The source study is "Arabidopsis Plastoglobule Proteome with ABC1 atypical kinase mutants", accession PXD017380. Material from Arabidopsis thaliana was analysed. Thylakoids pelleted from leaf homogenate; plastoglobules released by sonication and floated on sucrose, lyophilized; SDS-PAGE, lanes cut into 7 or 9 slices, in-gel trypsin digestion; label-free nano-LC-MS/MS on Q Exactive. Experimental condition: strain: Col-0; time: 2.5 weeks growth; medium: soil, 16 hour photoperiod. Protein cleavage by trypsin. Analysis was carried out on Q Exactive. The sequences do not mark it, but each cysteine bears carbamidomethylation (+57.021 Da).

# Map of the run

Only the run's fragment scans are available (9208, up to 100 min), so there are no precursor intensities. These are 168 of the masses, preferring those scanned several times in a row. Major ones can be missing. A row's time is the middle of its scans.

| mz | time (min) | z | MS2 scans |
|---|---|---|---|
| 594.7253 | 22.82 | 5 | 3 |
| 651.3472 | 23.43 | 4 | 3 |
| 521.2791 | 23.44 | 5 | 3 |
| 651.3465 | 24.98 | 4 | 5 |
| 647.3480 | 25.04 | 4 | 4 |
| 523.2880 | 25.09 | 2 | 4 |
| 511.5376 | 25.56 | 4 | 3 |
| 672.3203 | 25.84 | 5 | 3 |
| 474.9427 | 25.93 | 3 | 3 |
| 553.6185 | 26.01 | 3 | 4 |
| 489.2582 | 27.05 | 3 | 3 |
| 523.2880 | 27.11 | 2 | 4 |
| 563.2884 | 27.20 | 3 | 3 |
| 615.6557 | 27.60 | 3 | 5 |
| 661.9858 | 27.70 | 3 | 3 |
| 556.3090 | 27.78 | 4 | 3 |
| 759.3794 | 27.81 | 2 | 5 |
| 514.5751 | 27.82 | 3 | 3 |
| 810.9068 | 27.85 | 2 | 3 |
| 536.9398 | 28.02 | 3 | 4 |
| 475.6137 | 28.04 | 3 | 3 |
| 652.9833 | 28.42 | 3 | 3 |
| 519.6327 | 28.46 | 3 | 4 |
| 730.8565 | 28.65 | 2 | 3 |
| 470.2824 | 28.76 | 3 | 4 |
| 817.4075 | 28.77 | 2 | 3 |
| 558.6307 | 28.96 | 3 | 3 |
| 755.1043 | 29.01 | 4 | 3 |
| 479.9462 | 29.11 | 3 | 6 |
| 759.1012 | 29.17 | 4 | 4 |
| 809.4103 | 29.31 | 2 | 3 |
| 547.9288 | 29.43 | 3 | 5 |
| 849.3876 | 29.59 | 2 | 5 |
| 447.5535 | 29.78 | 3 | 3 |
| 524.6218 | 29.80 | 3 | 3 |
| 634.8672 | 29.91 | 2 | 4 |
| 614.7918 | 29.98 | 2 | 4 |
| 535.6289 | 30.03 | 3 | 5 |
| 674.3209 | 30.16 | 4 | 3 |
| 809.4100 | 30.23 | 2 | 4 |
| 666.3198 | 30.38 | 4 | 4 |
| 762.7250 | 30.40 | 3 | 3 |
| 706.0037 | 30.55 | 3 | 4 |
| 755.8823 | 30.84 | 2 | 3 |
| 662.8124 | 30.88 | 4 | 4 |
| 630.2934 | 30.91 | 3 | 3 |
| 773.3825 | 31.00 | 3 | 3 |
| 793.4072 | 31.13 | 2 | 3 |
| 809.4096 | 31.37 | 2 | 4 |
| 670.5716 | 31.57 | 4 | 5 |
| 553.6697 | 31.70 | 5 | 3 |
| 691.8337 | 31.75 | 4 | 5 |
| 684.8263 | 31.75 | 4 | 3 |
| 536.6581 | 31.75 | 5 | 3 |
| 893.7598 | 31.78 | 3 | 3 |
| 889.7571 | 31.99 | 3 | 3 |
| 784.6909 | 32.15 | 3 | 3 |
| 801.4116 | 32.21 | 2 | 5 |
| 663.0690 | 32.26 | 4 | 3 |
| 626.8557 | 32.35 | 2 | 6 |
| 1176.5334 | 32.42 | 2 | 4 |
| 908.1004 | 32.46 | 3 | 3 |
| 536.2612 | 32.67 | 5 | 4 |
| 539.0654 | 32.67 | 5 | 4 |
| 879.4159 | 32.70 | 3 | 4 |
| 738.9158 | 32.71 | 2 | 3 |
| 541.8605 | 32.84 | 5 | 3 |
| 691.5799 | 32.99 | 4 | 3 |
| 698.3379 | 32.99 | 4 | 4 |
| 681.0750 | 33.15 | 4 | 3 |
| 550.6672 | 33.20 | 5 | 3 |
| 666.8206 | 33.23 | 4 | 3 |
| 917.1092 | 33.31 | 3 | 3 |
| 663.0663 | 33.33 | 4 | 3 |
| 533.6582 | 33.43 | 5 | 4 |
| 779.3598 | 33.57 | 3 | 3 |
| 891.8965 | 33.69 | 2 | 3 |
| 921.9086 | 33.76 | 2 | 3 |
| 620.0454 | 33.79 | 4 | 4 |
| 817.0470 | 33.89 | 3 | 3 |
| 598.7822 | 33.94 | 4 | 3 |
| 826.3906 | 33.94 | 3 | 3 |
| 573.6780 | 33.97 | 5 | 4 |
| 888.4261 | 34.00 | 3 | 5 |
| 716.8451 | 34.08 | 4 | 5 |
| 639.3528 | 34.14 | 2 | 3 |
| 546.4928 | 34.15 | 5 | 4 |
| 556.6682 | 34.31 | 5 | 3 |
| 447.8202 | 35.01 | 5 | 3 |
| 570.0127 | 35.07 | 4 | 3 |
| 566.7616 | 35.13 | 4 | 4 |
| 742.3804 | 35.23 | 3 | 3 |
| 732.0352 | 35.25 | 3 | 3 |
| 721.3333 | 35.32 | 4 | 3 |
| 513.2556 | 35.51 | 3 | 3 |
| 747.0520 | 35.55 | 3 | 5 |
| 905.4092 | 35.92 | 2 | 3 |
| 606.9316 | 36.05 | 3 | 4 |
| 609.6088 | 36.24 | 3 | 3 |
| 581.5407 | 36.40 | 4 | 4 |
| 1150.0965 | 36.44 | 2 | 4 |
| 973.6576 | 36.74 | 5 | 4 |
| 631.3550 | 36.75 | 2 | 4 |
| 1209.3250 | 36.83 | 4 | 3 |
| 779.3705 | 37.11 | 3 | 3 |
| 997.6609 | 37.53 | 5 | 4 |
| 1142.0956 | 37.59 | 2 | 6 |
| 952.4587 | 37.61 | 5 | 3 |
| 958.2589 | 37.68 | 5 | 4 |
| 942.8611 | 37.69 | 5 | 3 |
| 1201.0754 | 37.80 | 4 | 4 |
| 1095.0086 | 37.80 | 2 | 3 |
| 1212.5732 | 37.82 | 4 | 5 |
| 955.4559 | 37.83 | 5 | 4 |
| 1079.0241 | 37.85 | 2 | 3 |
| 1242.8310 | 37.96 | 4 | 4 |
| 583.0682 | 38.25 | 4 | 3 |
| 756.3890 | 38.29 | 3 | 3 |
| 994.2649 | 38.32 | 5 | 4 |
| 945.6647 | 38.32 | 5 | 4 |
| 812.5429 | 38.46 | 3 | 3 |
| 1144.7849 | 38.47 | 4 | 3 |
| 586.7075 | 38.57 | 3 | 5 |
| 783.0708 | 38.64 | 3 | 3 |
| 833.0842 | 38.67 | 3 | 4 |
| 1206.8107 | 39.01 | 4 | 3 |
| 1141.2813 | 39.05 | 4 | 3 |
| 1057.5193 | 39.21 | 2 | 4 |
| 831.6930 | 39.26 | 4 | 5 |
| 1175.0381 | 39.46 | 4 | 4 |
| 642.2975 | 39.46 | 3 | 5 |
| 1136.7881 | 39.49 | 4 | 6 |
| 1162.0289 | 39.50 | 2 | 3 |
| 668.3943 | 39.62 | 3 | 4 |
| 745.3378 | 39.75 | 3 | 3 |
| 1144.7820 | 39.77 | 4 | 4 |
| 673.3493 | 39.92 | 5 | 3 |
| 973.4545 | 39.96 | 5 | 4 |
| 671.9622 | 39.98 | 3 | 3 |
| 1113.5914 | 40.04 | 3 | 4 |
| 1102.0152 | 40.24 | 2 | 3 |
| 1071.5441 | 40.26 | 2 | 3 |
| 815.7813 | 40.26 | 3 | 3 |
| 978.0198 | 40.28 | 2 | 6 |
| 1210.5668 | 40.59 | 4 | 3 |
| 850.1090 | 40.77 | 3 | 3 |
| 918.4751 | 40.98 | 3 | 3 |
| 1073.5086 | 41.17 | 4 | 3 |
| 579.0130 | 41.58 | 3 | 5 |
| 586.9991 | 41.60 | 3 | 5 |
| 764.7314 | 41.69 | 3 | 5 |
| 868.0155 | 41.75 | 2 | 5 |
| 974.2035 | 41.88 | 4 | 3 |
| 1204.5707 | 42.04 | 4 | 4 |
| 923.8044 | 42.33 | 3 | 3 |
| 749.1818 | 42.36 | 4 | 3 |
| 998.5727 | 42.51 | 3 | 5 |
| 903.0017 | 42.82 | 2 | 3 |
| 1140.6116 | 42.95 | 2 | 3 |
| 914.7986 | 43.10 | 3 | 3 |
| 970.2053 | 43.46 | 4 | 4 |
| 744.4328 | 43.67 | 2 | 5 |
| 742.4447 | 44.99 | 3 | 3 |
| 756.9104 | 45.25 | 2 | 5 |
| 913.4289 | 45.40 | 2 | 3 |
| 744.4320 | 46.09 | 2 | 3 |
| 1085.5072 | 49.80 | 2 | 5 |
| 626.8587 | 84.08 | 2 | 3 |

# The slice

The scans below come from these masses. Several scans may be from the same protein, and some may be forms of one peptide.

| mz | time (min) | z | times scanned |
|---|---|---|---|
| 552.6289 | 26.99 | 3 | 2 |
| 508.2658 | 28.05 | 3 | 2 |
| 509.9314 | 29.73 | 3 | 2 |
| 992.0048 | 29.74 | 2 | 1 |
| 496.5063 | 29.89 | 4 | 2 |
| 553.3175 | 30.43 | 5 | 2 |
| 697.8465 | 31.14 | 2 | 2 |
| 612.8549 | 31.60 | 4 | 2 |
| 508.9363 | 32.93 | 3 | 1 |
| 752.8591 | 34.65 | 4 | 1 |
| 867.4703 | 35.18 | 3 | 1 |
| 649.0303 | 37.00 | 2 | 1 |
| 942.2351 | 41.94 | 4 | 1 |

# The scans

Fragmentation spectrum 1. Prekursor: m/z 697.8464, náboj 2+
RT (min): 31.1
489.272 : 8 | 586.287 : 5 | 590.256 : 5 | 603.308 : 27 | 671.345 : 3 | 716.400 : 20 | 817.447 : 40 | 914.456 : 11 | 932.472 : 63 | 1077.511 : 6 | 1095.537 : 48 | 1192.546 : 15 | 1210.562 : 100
Candidate: ALDYDTLNENVK [highly likely, 95%]
From: Glutamate--glyoxylate aminotransferase 1 (GGAT1, Q9LR30)
Interpreted peaks:
489.272 : 8 [y4] | 586.287 : 5 [y5-NH3] | 590.256 : 5 [none] | 603.308 : 27 [y5] | 671.345 : 3 [none] | 716.400 : 20 [y6] | 817.447 : 40 [y7] | 914.456 : 11 [y8-H2O] | 932.472 : 63 [y8] | 1077.511 : 6 [y9-H2O] | 1095.537 : 48 [y9] | 1192.546 : 15 [y10-H2O] | 1210.562 : 100 [y10]

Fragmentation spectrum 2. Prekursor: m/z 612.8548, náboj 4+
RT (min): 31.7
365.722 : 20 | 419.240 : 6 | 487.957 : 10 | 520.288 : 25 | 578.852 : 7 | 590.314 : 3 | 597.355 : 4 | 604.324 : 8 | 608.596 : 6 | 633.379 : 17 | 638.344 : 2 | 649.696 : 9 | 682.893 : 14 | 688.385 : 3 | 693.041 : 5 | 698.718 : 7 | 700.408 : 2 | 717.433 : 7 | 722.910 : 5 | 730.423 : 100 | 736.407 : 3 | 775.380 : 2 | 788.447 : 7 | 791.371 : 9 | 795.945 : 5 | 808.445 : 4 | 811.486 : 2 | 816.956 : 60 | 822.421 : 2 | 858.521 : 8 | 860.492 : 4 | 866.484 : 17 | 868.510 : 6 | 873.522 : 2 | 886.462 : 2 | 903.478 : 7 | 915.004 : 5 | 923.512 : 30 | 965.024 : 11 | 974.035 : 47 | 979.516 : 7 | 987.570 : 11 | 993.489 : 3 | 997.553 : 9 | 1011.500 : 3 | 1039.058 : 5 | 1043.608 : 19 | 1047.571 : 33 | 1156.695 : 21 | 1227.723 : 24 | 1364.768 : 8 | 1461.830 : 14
Candidate: KIIFTNVGNPHALGQKPLTFPR [almost certain, 99%]
From: Glutamate--glyoxylate aminotransferase 1 (GGAT1, Q9LR30) (or a close relative)
Interpreted peaks:
365.722 : 20 [y6++] | 419.240 : 6 [y3] | 487.957 : 10 [y13+++] | 520.288 : 25 [y4] | 578.852 : 7 [y10++] | 590.314 : 3 [none] | 597.355 : 4 [none] | 604.324 : 8 [internal PHALGQ] | 608.596 : 6 [p-NH3++++] | 633.379 : 17 [y5] | 638.344 : 2 [b12-NH3++] | 649.696 : 9 [y18+++] | 682.893 : 14 [y12++] | 688.385 : 3 [none] | 693.041 : 5 [none] | 698.718 : 7 [y19+++] | 700.408 : 2 [b6-NH3] | 717.433 : 7 [b6] | 722.910 : 5 [b14-H2O++] | 730.423 : 100 [y6] | 736.407 : 3 [y20+++] | 775.380 : 2 [none] | 788.447 : 7 [y14++] | 791.371 : 9 [none] | 795.945 : 5 [b15++] | 808.445 : 4 [y15-NH3++] | 811.486 : 2 [none] | 816.956 : 60 [y15++] | 822.421 : 2 [none] | 858.521 : 8 [y7] | 860.492 : 4 [none] | 866.484 : 17 [y16++] | 868.510 : 6 [none] | 873.522 : 2 [b8] | 886.462 : 2 [none] | 903.478 : 7 [none] | 915.004 : 5 [y17-NH3++] | 923.512 : 30 [y17++] | 965.024 : 11 [y18-H2O++] | 974.035 : 47 [y18++] | 979.516 : 7 [none] | 987.570 : 11 [b9] | 993.489 : 3 [none] | 997.553 : 9 [none] | 1011.500 : 3 [none] | 1039.058 : 5 [y19-NH3++] | 1043.608 : 19 [y9] | 1047.571 : 33 [y19++] | 1156.695 : 21 [y10] | 1227.723 : 24 [y11] | 1364.768 : 8 [y12] | 1461.830 : 14 [y13]

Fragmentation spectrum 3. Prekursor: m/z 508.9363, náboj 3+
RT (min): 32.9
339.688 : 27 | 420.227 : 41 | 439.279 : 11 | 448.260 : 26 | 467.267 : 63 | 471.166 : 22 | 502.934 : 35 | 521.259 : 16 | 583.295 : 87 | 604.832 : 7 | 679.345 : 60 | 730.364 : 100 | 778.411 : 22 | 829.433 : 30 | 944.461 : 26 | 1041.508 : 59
Candidate: QAGKVPDVFYCLK [almost certain, 99%]
From: Glutamate--glyoxylate aminotransferase 1 (GGAT1, Q9LR30) (or a close relative)
Interpreted peaks:
339.688 : 27 [b7-H2O++] | 420.227 : 41 [y3] | 439.279 : 11 [none] | 448.260 : 26 [none] | 467.267 : 63 [b5-NH3] | 471.166 : 22 [none] | 502.934 : 35 [p-H2O+++] | 521.259 : 16 [y8++] | 583.295 : 87 [y4] | 604.832 : 7 [none] | 679.345 : 60 [b7-NH3] | 730.364 : 100 [y5] | 778.411 : 22 [b8-NH3] | 829.433 : 30 [y6] | 944.461 : 26 [y7] | 1041.508 : 59 [y8]

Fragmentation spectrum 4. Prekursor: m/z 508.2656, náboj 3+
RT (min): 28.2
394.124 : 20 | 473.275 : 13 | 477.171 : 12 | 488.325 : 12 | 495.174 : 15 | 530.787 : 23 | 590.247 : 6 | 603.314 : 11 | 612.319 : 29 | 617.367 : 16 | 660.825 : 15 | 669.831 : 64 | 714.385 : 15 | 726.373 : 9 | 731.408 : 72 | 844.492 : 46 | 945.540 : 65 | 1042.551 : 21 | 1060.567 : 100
Relative to scan 1, the neutral mass is about 128.10 Da heavier. Moved by the same mass: that scan's y4 to 617.367 (y5 here), y5 to 731.408 (y6 here), y6 to 844.492 (y7 here), y7 to 945.540 (y8 here), y8 to 1060.567 (y9 here).
Candidate: ALDYDTLNENVKK [almost certain, 99%]
From: Glutamate--glyoxylate aminotransferase 1 (GGAT1, Q9LR30)
Interpreted peaks:
394.124 : 20 [internal DYD] | 473.275 : 13 [y8++] | 477.171 : 12 [none] | 488.325 : 12 [y4] | 495.174 : 15 [internal DYDT] | 530.787 : 23 [y9++] | 590.247 : 6 [none] | 603.314 : 11 [y10-H2O++] | 612.319 : 29 [y10++] | 617.367 : 16 [y5] | 660.825 : 15 [y11-H2O++] | 669.831 : 64 [y11++] | 714.385 : 15 [y6-NH3] | 726.373 : 9 [y12++] | 731.408 : 72 [y6] | 844.492 : 46 [y7] | 945.540 : 65 [y8] | 1042.551 : 21 [y9-H2O] | 1060.567 : 100 [y9]

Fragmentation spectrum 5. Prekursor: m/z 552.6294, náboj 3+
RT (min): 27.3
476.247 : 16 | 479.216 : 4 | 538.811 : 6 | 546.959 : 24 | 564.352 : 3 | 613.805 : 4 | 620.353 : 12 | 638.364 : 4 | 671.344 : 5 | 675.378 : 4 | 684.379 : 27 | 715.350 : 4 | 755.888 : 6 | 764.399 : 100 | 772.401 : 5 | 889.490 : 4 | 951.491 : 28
Candidate: KCQYAVRGELYLR [highly likely, 90%]
From: Glutamate--glyoxylate aminotransferase 1 (GGAT1, Q9LR30)
Interpreted peaks:
476.247 : 16 [none] | 479.216 : 4 [none] | 538.811 : 6 [y9++] | 546.959 : 24 [p-NH3+++] | 564.352 : 3 [y4] | 613.805 : 4 [none] | 620.353 : 12 [y10++] | 638.364 : 4 [none] | 671.344 : 5 [none] | 675.378 : 4 [y5-H2O] | 684.379 : 27 [y11++] | 715.350 : 4 [none] | 755.888 : 6 [y12-NH3++] | 764.399 : 100 [y12++] | 772.401 : 5 [none] | 889.490 : 4 [y7-NH3] | 951.491 : 28 [none]

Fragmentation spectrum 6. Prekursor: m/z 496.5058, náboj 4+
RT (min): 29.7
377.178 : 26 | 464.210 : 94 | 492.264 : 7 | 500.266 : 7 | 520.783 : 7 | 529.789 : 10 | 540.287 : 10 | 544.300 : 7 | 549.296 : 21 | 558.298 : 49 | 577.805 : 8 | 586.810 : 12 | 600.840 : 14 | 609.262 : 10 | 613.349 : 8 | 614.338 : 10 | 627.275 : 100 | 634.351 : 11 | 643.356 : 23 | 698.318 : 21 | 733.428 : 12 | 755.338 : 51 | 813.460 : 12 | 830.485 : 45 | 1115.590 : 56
Candidate: AKHYLSLTSGGLGAYSDSR [almost certain, 99%]
From: Glutamate--glyoxylate aminotransferase 1 (GGAT1, Q9LR30) (or a close relative)
Interpreted peaks:
377.178 : 26 [y3] | 464.210 : 94 [y4] | 492.264 : 7 [b9-H2O++] | 500.266 : 7 [b4] | 520.783 : 7 [b10-H2O++] | 529.789 : 10 [b10++] | 540.287 : 10 [none] | 544.300 : 7 [none] | 549.296 : 21 [b11-H2O++] | 558.298 : 49 [b11++] | 577.805 : 8 [none] | 586.810 : 12 [none] | 600.840 : 14 [none] | 609.262 : 10 [y5-H2O] | 613.349 : 8 [b5] | 614.338 : 10 [none] | 627.275 : 100 [y5] | 634.351 : 11 [b13-H2O++] | 643.356 : 23 [b13++] | 698.318 : 21 [y6] | 733.428 : 12 [none] | 755.338 : 51 [y7] | 813.460 : 12 [b7] | 830.485 : 45 [none] | 1115.590 : 56 [b11]

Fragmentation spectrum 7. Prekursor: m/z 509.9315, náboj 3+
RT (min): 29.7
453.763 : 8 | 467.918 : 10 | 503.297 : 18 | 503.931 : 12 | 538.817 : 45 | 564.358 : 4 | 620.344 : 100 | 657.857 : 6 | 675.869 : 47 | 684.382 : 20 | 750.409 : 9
Compared with scan 5, this peptide measures about 128.09 Da lighter. Shared peaks include scan 5's y4, y9++, y10++ and y11++.
Candidate: CQYAVRGELYLR [almost certain, 99%]
From: Glutamate--glyoxylate aminotransferase 1 (GGAT1, Q9LR30) (or a close relative)
Interpreted peaks:
453.763 : 8 [y7++] | 467.918 : 10 [none] | 503.297 : 18 [y8++] | 503.931 : 12 [p-H2O+++] | 538.817 : 45 [y9++] | 564.358 : 4 [y4] | 620.344 : 100 [y10++] | 657.857 : 6 [none] | 675.869 : 47 [y11-NH3++] | 684.382 : 20 [y11++] | 750.409 : 9 [y6]

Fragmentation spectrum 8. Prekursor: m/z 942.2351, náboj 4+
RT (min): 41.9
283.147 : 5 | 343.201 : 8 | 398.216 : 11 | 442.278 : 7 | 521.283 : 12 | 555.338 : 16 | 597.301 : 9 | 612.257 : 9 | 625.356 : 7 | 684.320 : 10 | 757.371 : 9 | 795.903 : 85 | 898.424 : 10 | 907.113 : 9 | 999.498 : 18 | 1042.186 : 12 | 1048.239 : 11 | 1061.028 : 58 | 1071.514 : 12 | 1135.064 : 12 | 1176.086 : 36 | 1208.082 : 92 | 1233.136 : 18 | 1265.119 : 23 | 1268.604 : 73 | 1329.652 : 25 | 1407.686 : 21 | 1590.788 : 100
Candidate: VASIALSPNVSAQIFM[+15.9949]GLM[+15.9949]VNPPKPGDISYDQFAR [about even, 60%]
From: Glutamate--glyoxylate aminotransferase 1 (GGAT1, Q9LR30), if the peptide is right
Interpreted peaks:
283.147 : 5 [none] | 343.201 : 8 [internal ASIA] | 398.216 : 11 [none] | 442.278 : 7 [none] | 521.283 : 12 [y4] | 555.338 : 16 [none] | 597.301 : 9 [internal PNVSAQ] | 612.257 : 9 [none] | 625.356 : 7 [none] | 684.320 : 10 [none] | 757.371 : 9 [none] | 795.903 : 85 [y14++] | 898.424 : 10 [none] | 907.113 : 9 [none] | 999.498 : 18 [y8] | 1042.186 : 12 [y28+++] | 1048.239 : 11 [none] | 1061.028 : 58 [y19++] | 1071.514 : 12 [none] | 1135.064 : 12 [none] | 1176.086 : 36 [y21-CH4SO++] | 1208.082 : 92 [y21++] | 1233.136 : 18 [none] | 1265.119 : 23 [none] | 1268.604 : 73 [y11] | 1329.652 : 25 [none] | 1407.686 : 21 [y25++] | 1590.788 : 100 [y14]

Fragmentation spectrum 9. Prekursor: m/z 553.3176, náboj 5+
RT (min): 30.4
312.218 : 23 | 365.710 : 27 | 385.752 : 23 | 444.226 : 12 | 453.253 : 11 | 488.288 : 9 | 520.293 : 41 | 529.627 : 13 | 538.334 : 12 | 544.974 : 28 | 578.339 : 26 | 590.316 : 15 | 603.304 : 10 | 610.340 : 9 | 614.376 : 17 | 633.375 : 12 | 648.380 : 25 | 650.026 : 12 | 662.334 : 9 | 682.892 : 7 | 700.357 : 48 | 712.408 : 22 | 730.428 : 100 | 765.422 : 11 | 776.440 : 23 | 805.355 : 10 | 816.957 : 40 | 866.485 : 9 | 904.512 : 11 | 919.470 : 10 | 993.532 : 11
Compared with scan 2, the neutral mass is about 314.16 Da heavier. Recurring here: that scan's y4, y5, y6, y12++, y15++ and y16++.
Candidate: EGKKIIFTNVGNPHALGQKPLTFPR [highly likely, 90%]
From: Glutamate--glyoxylate aminotransferase 1 (GGAT1, Q9LR30) (or a close relative)
Interpreted peaks:
312.218 : 23 [none] | 365.710 : 27 [y6++] | 385.752 : 23 [none] | 444.226 : 12 [none] | 453.253 : 11 [none] | 488.288 : 9 [none] | 520.293 : 41 [y4] | 529.627 : 13 [none] | 538.334 : 12 [b5-H2O] | 544.974 : 28 [y15+++] | 578.339 : 26 [none] | 590.316 : 15 [none] | 603.304 : 10 [none] | 610.340 : 9 [none] | 614.376 : 17 [y11++] | 633.375 : 12 [y5] | 648.380 : 25 [none] | 650.026 : 12 [none] | 662.334 : 9 [none] | 682.892 : 7 [y12++] | 700.357 : 48 [none] | 712.408 : 22 [y6-H2O] | 730.428 : 100 [y6] | 765.422 : 11 [none] | 776.440 : 23 [none] | 805.355 : 10 [none] | 816.957 : 40 [y15++] | 866.485 : 9 [y16++] | 904.512 : 11 [none] | 919.470 : 10 [none] | 993.532 : 11 [none]

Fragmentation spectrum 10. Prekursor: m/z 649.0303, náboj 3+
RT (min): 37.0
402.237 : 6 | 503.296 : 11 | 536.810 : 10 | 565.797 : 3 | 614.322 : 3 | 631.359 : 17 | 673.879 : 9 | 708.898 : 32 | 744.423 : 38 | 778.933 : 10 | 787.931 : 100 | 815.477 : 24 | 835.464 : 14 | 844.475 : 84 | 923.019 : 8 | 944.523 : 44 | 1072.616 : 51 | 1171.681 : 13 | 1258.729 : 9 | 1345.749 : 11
Candidate: TGVLSAASSVKEALQTAGVR [almost certain, 99%]
From: Proline--tRNA ligase, chloroplastic/mitochondrial (OVA6, Q9FYR6)
Interpreted peaks:
402.237 : 6 [internal SSVK] | 503.296 : 11 [y5] | 536.810 : 10 [y10++] | 565.797 : 3 [none] | 614.322 : 3 [y6-NH3] | 631.359 : 17 [y6] | 673.879 : 9 [none] | 708.898 : 32 [y14++] | 744.423 : 38 [none] | 778.933 : 10 [y16-H2O++] | 787.931 : 100 [y16++] | 815.477 : 24 [y8] | 835.464 : 14 [y17-H2O++] | 844.475 : 84 [y17++] | 923.019 : 8 [none] | 944.523 : 44 [y9] | 1072.616 : 51 [y10] | 1171.681 : 13 [y11] | 1258.729 : 9 [y12] | 1345.749 : 11 [y13]

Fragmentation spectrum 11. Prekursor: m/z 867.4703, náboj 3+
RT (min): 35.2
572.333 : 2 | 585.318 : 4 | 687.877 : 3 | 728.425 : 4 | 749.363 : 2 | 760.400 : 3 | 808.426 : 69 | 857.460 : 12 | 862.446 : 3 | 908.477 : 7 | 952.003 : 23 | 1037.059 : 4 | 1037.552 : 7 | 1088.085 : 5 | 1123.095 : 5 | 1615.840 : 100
Candidate: LLEATGISTVPGSGFGQKEGVFHLR [highly likely, 90%]
From: Glutamate--glyoxylate aminotransferase 1 (GGAT1, Q9LR30) (or a close relative)
Interpreted peaks:
572.333 : 2 [y4] | 585.318 : 4 [b6] | 687.877 : 3 [y12++] | 728.425 : 4 [y6] | 749.363 : 2 [none] | 760.400 : 3 [none] | 808.426 : 69 [y15++] | 857.460 : 12 [y7] | 862.446 : 3 [none] | 908.477 : 7 [y17++] | 952.003 : 23 [y18++] | 1037.059 : 4 [y20++] | 1037.552 : 7 [y20++ isotope] | 1088.085 : 5 [none] | 1123.095 : 5 [y22++] | 1615.840 : 100 [b17]

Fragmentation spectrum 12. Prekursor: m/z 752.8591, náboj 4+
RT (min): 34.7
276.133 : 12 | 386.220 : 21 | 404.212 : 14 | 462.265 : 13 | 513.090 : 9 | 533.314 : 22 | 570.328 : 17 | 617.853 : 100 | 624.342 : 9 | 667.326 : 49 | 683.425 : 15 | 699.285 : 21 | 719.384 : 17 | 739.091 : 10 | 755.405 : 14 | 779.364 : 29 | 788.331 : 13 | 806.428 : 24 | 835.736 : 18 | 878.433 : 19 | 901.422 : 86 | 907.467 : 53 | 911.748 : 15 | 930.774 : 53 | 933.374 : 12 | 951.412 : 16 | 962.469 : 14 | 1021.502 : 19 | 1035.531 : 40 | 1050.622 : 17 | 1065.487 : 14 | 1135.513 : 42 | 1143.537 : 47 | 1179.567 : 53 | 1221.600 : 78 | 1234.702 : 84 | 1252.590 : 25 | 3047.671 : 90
Candidate: AFGTQFADENGERQHVWQTSWAVSTR [almost certain, 99%]
From: Proline--tRNA ligase, chloroplastic/mitochondrial (OVA6, Q9FYR6)
Interpreted peaks:
276.133 : 12 [b3] | 386.220 : 21 [none] | 404.212 : 14 [none] | 462.265 : 13 [y4] | 513.090 : 9 [none] | 533.314 : 22 [y5] | 570.328 : 17 [none] | 617.853 : 100 [none] | 624.342 : 9 [none] | 667.326 : 49 [none] | 683.425 : 15 [none] | 699.285 : 21 [none] | 719.384 : 17 [y6] | 739.091 : 10 [none] | 755.405 : 14 [none] | 779.364 : 29 [none] | 788.331 : 13 [none] | 806.428 : 24 [y7] | 835.736 : 18 [none] | 878.433 : 19 [none] | 901.422 : 86 [none] | 907.467 : 53 [y8] | 911.748 : 15 [b24+++] | 930.774 : 53 [y24+++] | 933.374 : 12 [none] | 951.412 : 16 [none] | 962.469 : 14 [none] | 1021.502 : 19 [y17++] | 1035.531 : 40 [y9] | 1050.622 : 17 [none] | 1065.487 : 14 [none] | 1135.513 : 42 [none] | 1143.537 : 47 [y19++] | 1179.567 : 53 [none] | 1221.600 : 78 [y10] | 1234.702 : 84 [none] | 1252.590 : 25 [y21++] | 3047.671 : 90 [none]

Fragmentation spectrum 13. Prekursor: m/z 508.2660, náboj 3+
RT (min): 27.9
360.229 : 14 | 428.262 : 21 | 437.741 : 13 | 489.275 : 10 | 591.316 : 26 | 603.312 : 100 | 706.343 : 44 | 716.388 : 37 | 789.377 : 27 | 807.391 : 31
Candidate: KALDYDTLNENVK [almost certain, 99%]
From: Glutamate--glyoxylate aminotransferase 1 (GGAT1, Q9LR30)
Interpreted peaks:
360.229 : 14 [y3] | 428.262 : 21 [none] | 437.741 : 13 [none] | 489.275 : 10 [none] | 591.316 : 26 [b5] | 603.312 : 100 [y5] | 706.343 : 44 [b6] | 716.388 : 37 [none] | 789.377 : 27 [b7-H2O] | 807.391 : 31 [b7]

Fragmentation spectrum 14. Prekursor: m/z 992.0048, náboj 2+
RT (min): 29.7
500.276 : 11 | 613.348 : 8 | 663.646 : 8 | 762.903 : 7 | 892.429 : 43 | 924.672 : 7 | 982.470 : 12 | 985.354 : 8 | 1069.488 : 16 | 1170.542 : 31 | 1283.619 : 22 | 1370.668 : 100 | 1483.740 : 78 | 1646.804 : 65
Candidate: AKHYLSLTSGGLGAYSDSR [highly likely, 90%]
From: Glutamate--glyoxylate aminotransferase 1 (GGAT1, Q9LR30) (or a close relative)
Interpreted peaks:
500.276 : 11 [none] | 613.348 : 8 [b5] | 663.646 : 8 [none] | 762.903 : 7 [none] | 892.429 : 43 [y17++] | 924.672 : 7 [none] | 982.470 : 12 [y10] | 985.354 : 8 [none] | 1069.488 : 16 [y11] | 1170.542 : 31 [y12] | 1283.619 : 22 [y13] | 1370.668 : 100 [y14] | 1483.740 : 78 [y15] | 1646.804 : 65 [y16]

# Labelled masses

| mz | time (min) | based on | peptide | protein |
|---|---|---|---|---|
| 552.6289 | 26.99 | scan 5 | KCQYAVRGELYLR | GGAT1 |
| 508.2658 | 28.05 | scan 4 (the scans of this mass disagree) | ALDYDTLNENVKK | GGAT1 |
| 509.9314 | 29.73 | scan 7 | CQYAVRGELYLR | GGAT1 (or a close relative) |
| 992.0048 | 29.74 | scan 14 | AKHYLSLTSGGLGAYSDSR | GGAT1 (or a close relative) |
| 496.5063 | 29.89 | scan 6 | AKHYLSLTSGGLGAYSDSR | GGAT1 (or a close relative) |
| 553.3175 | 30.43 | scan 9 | EGKKIIFTNVGNPHALGQKPLTFPR | GGAT1 (or a close relative) |
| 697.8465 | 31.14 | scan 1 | ALDYDTLNENVK | GGAT1 |
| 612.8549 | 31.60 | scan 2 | KIIFTNVGNPHALGQKPLTFPR | GGAT1 (or a close relative) |
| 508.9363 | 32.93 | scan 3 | QAGKVPDVFYCLK | GGAT1 (or a close relative) |
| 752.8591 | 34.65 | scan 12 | AFGTQFADENGERQHVWQTSWAVSTR | OVA6 |
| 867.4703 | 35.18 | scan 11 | LLEATGISTVPGSGFGQKEGVFHLR | GGAT1 (or a close relative) |
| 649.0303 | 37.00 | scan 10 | TGVLSAASSVKEALQTAGVR | OVA6 |
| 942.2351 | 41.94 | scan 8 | VASIALSPNVSAQIFM[+15.9949]GLM[+15.9949]VNPPKPGDISYDQFAR (uncertain) | GGAT1, if the peptide is right |

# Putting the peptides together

- Scans 1, 2, 3, 4, 5, 6, 7, 9, 11, 13 and 14: 10 peptides of Glutamate--glyoxylate aminotransferase 1 (GGAT1, Q9LR30). These scans cover residues 4-29, 36-60, 89-107 and 407-444 of its 481 residues. 6 of the peptides could also come from a close relative. Scan 8 may belong here too.
- Scans 10 and 12: 2 peptides of Proline--tRNA ligase, chloroplastic/mitochondrial (OVA6, Q9FYR6). These scans cover residues 298-323 and 362-381 of its 543 residues.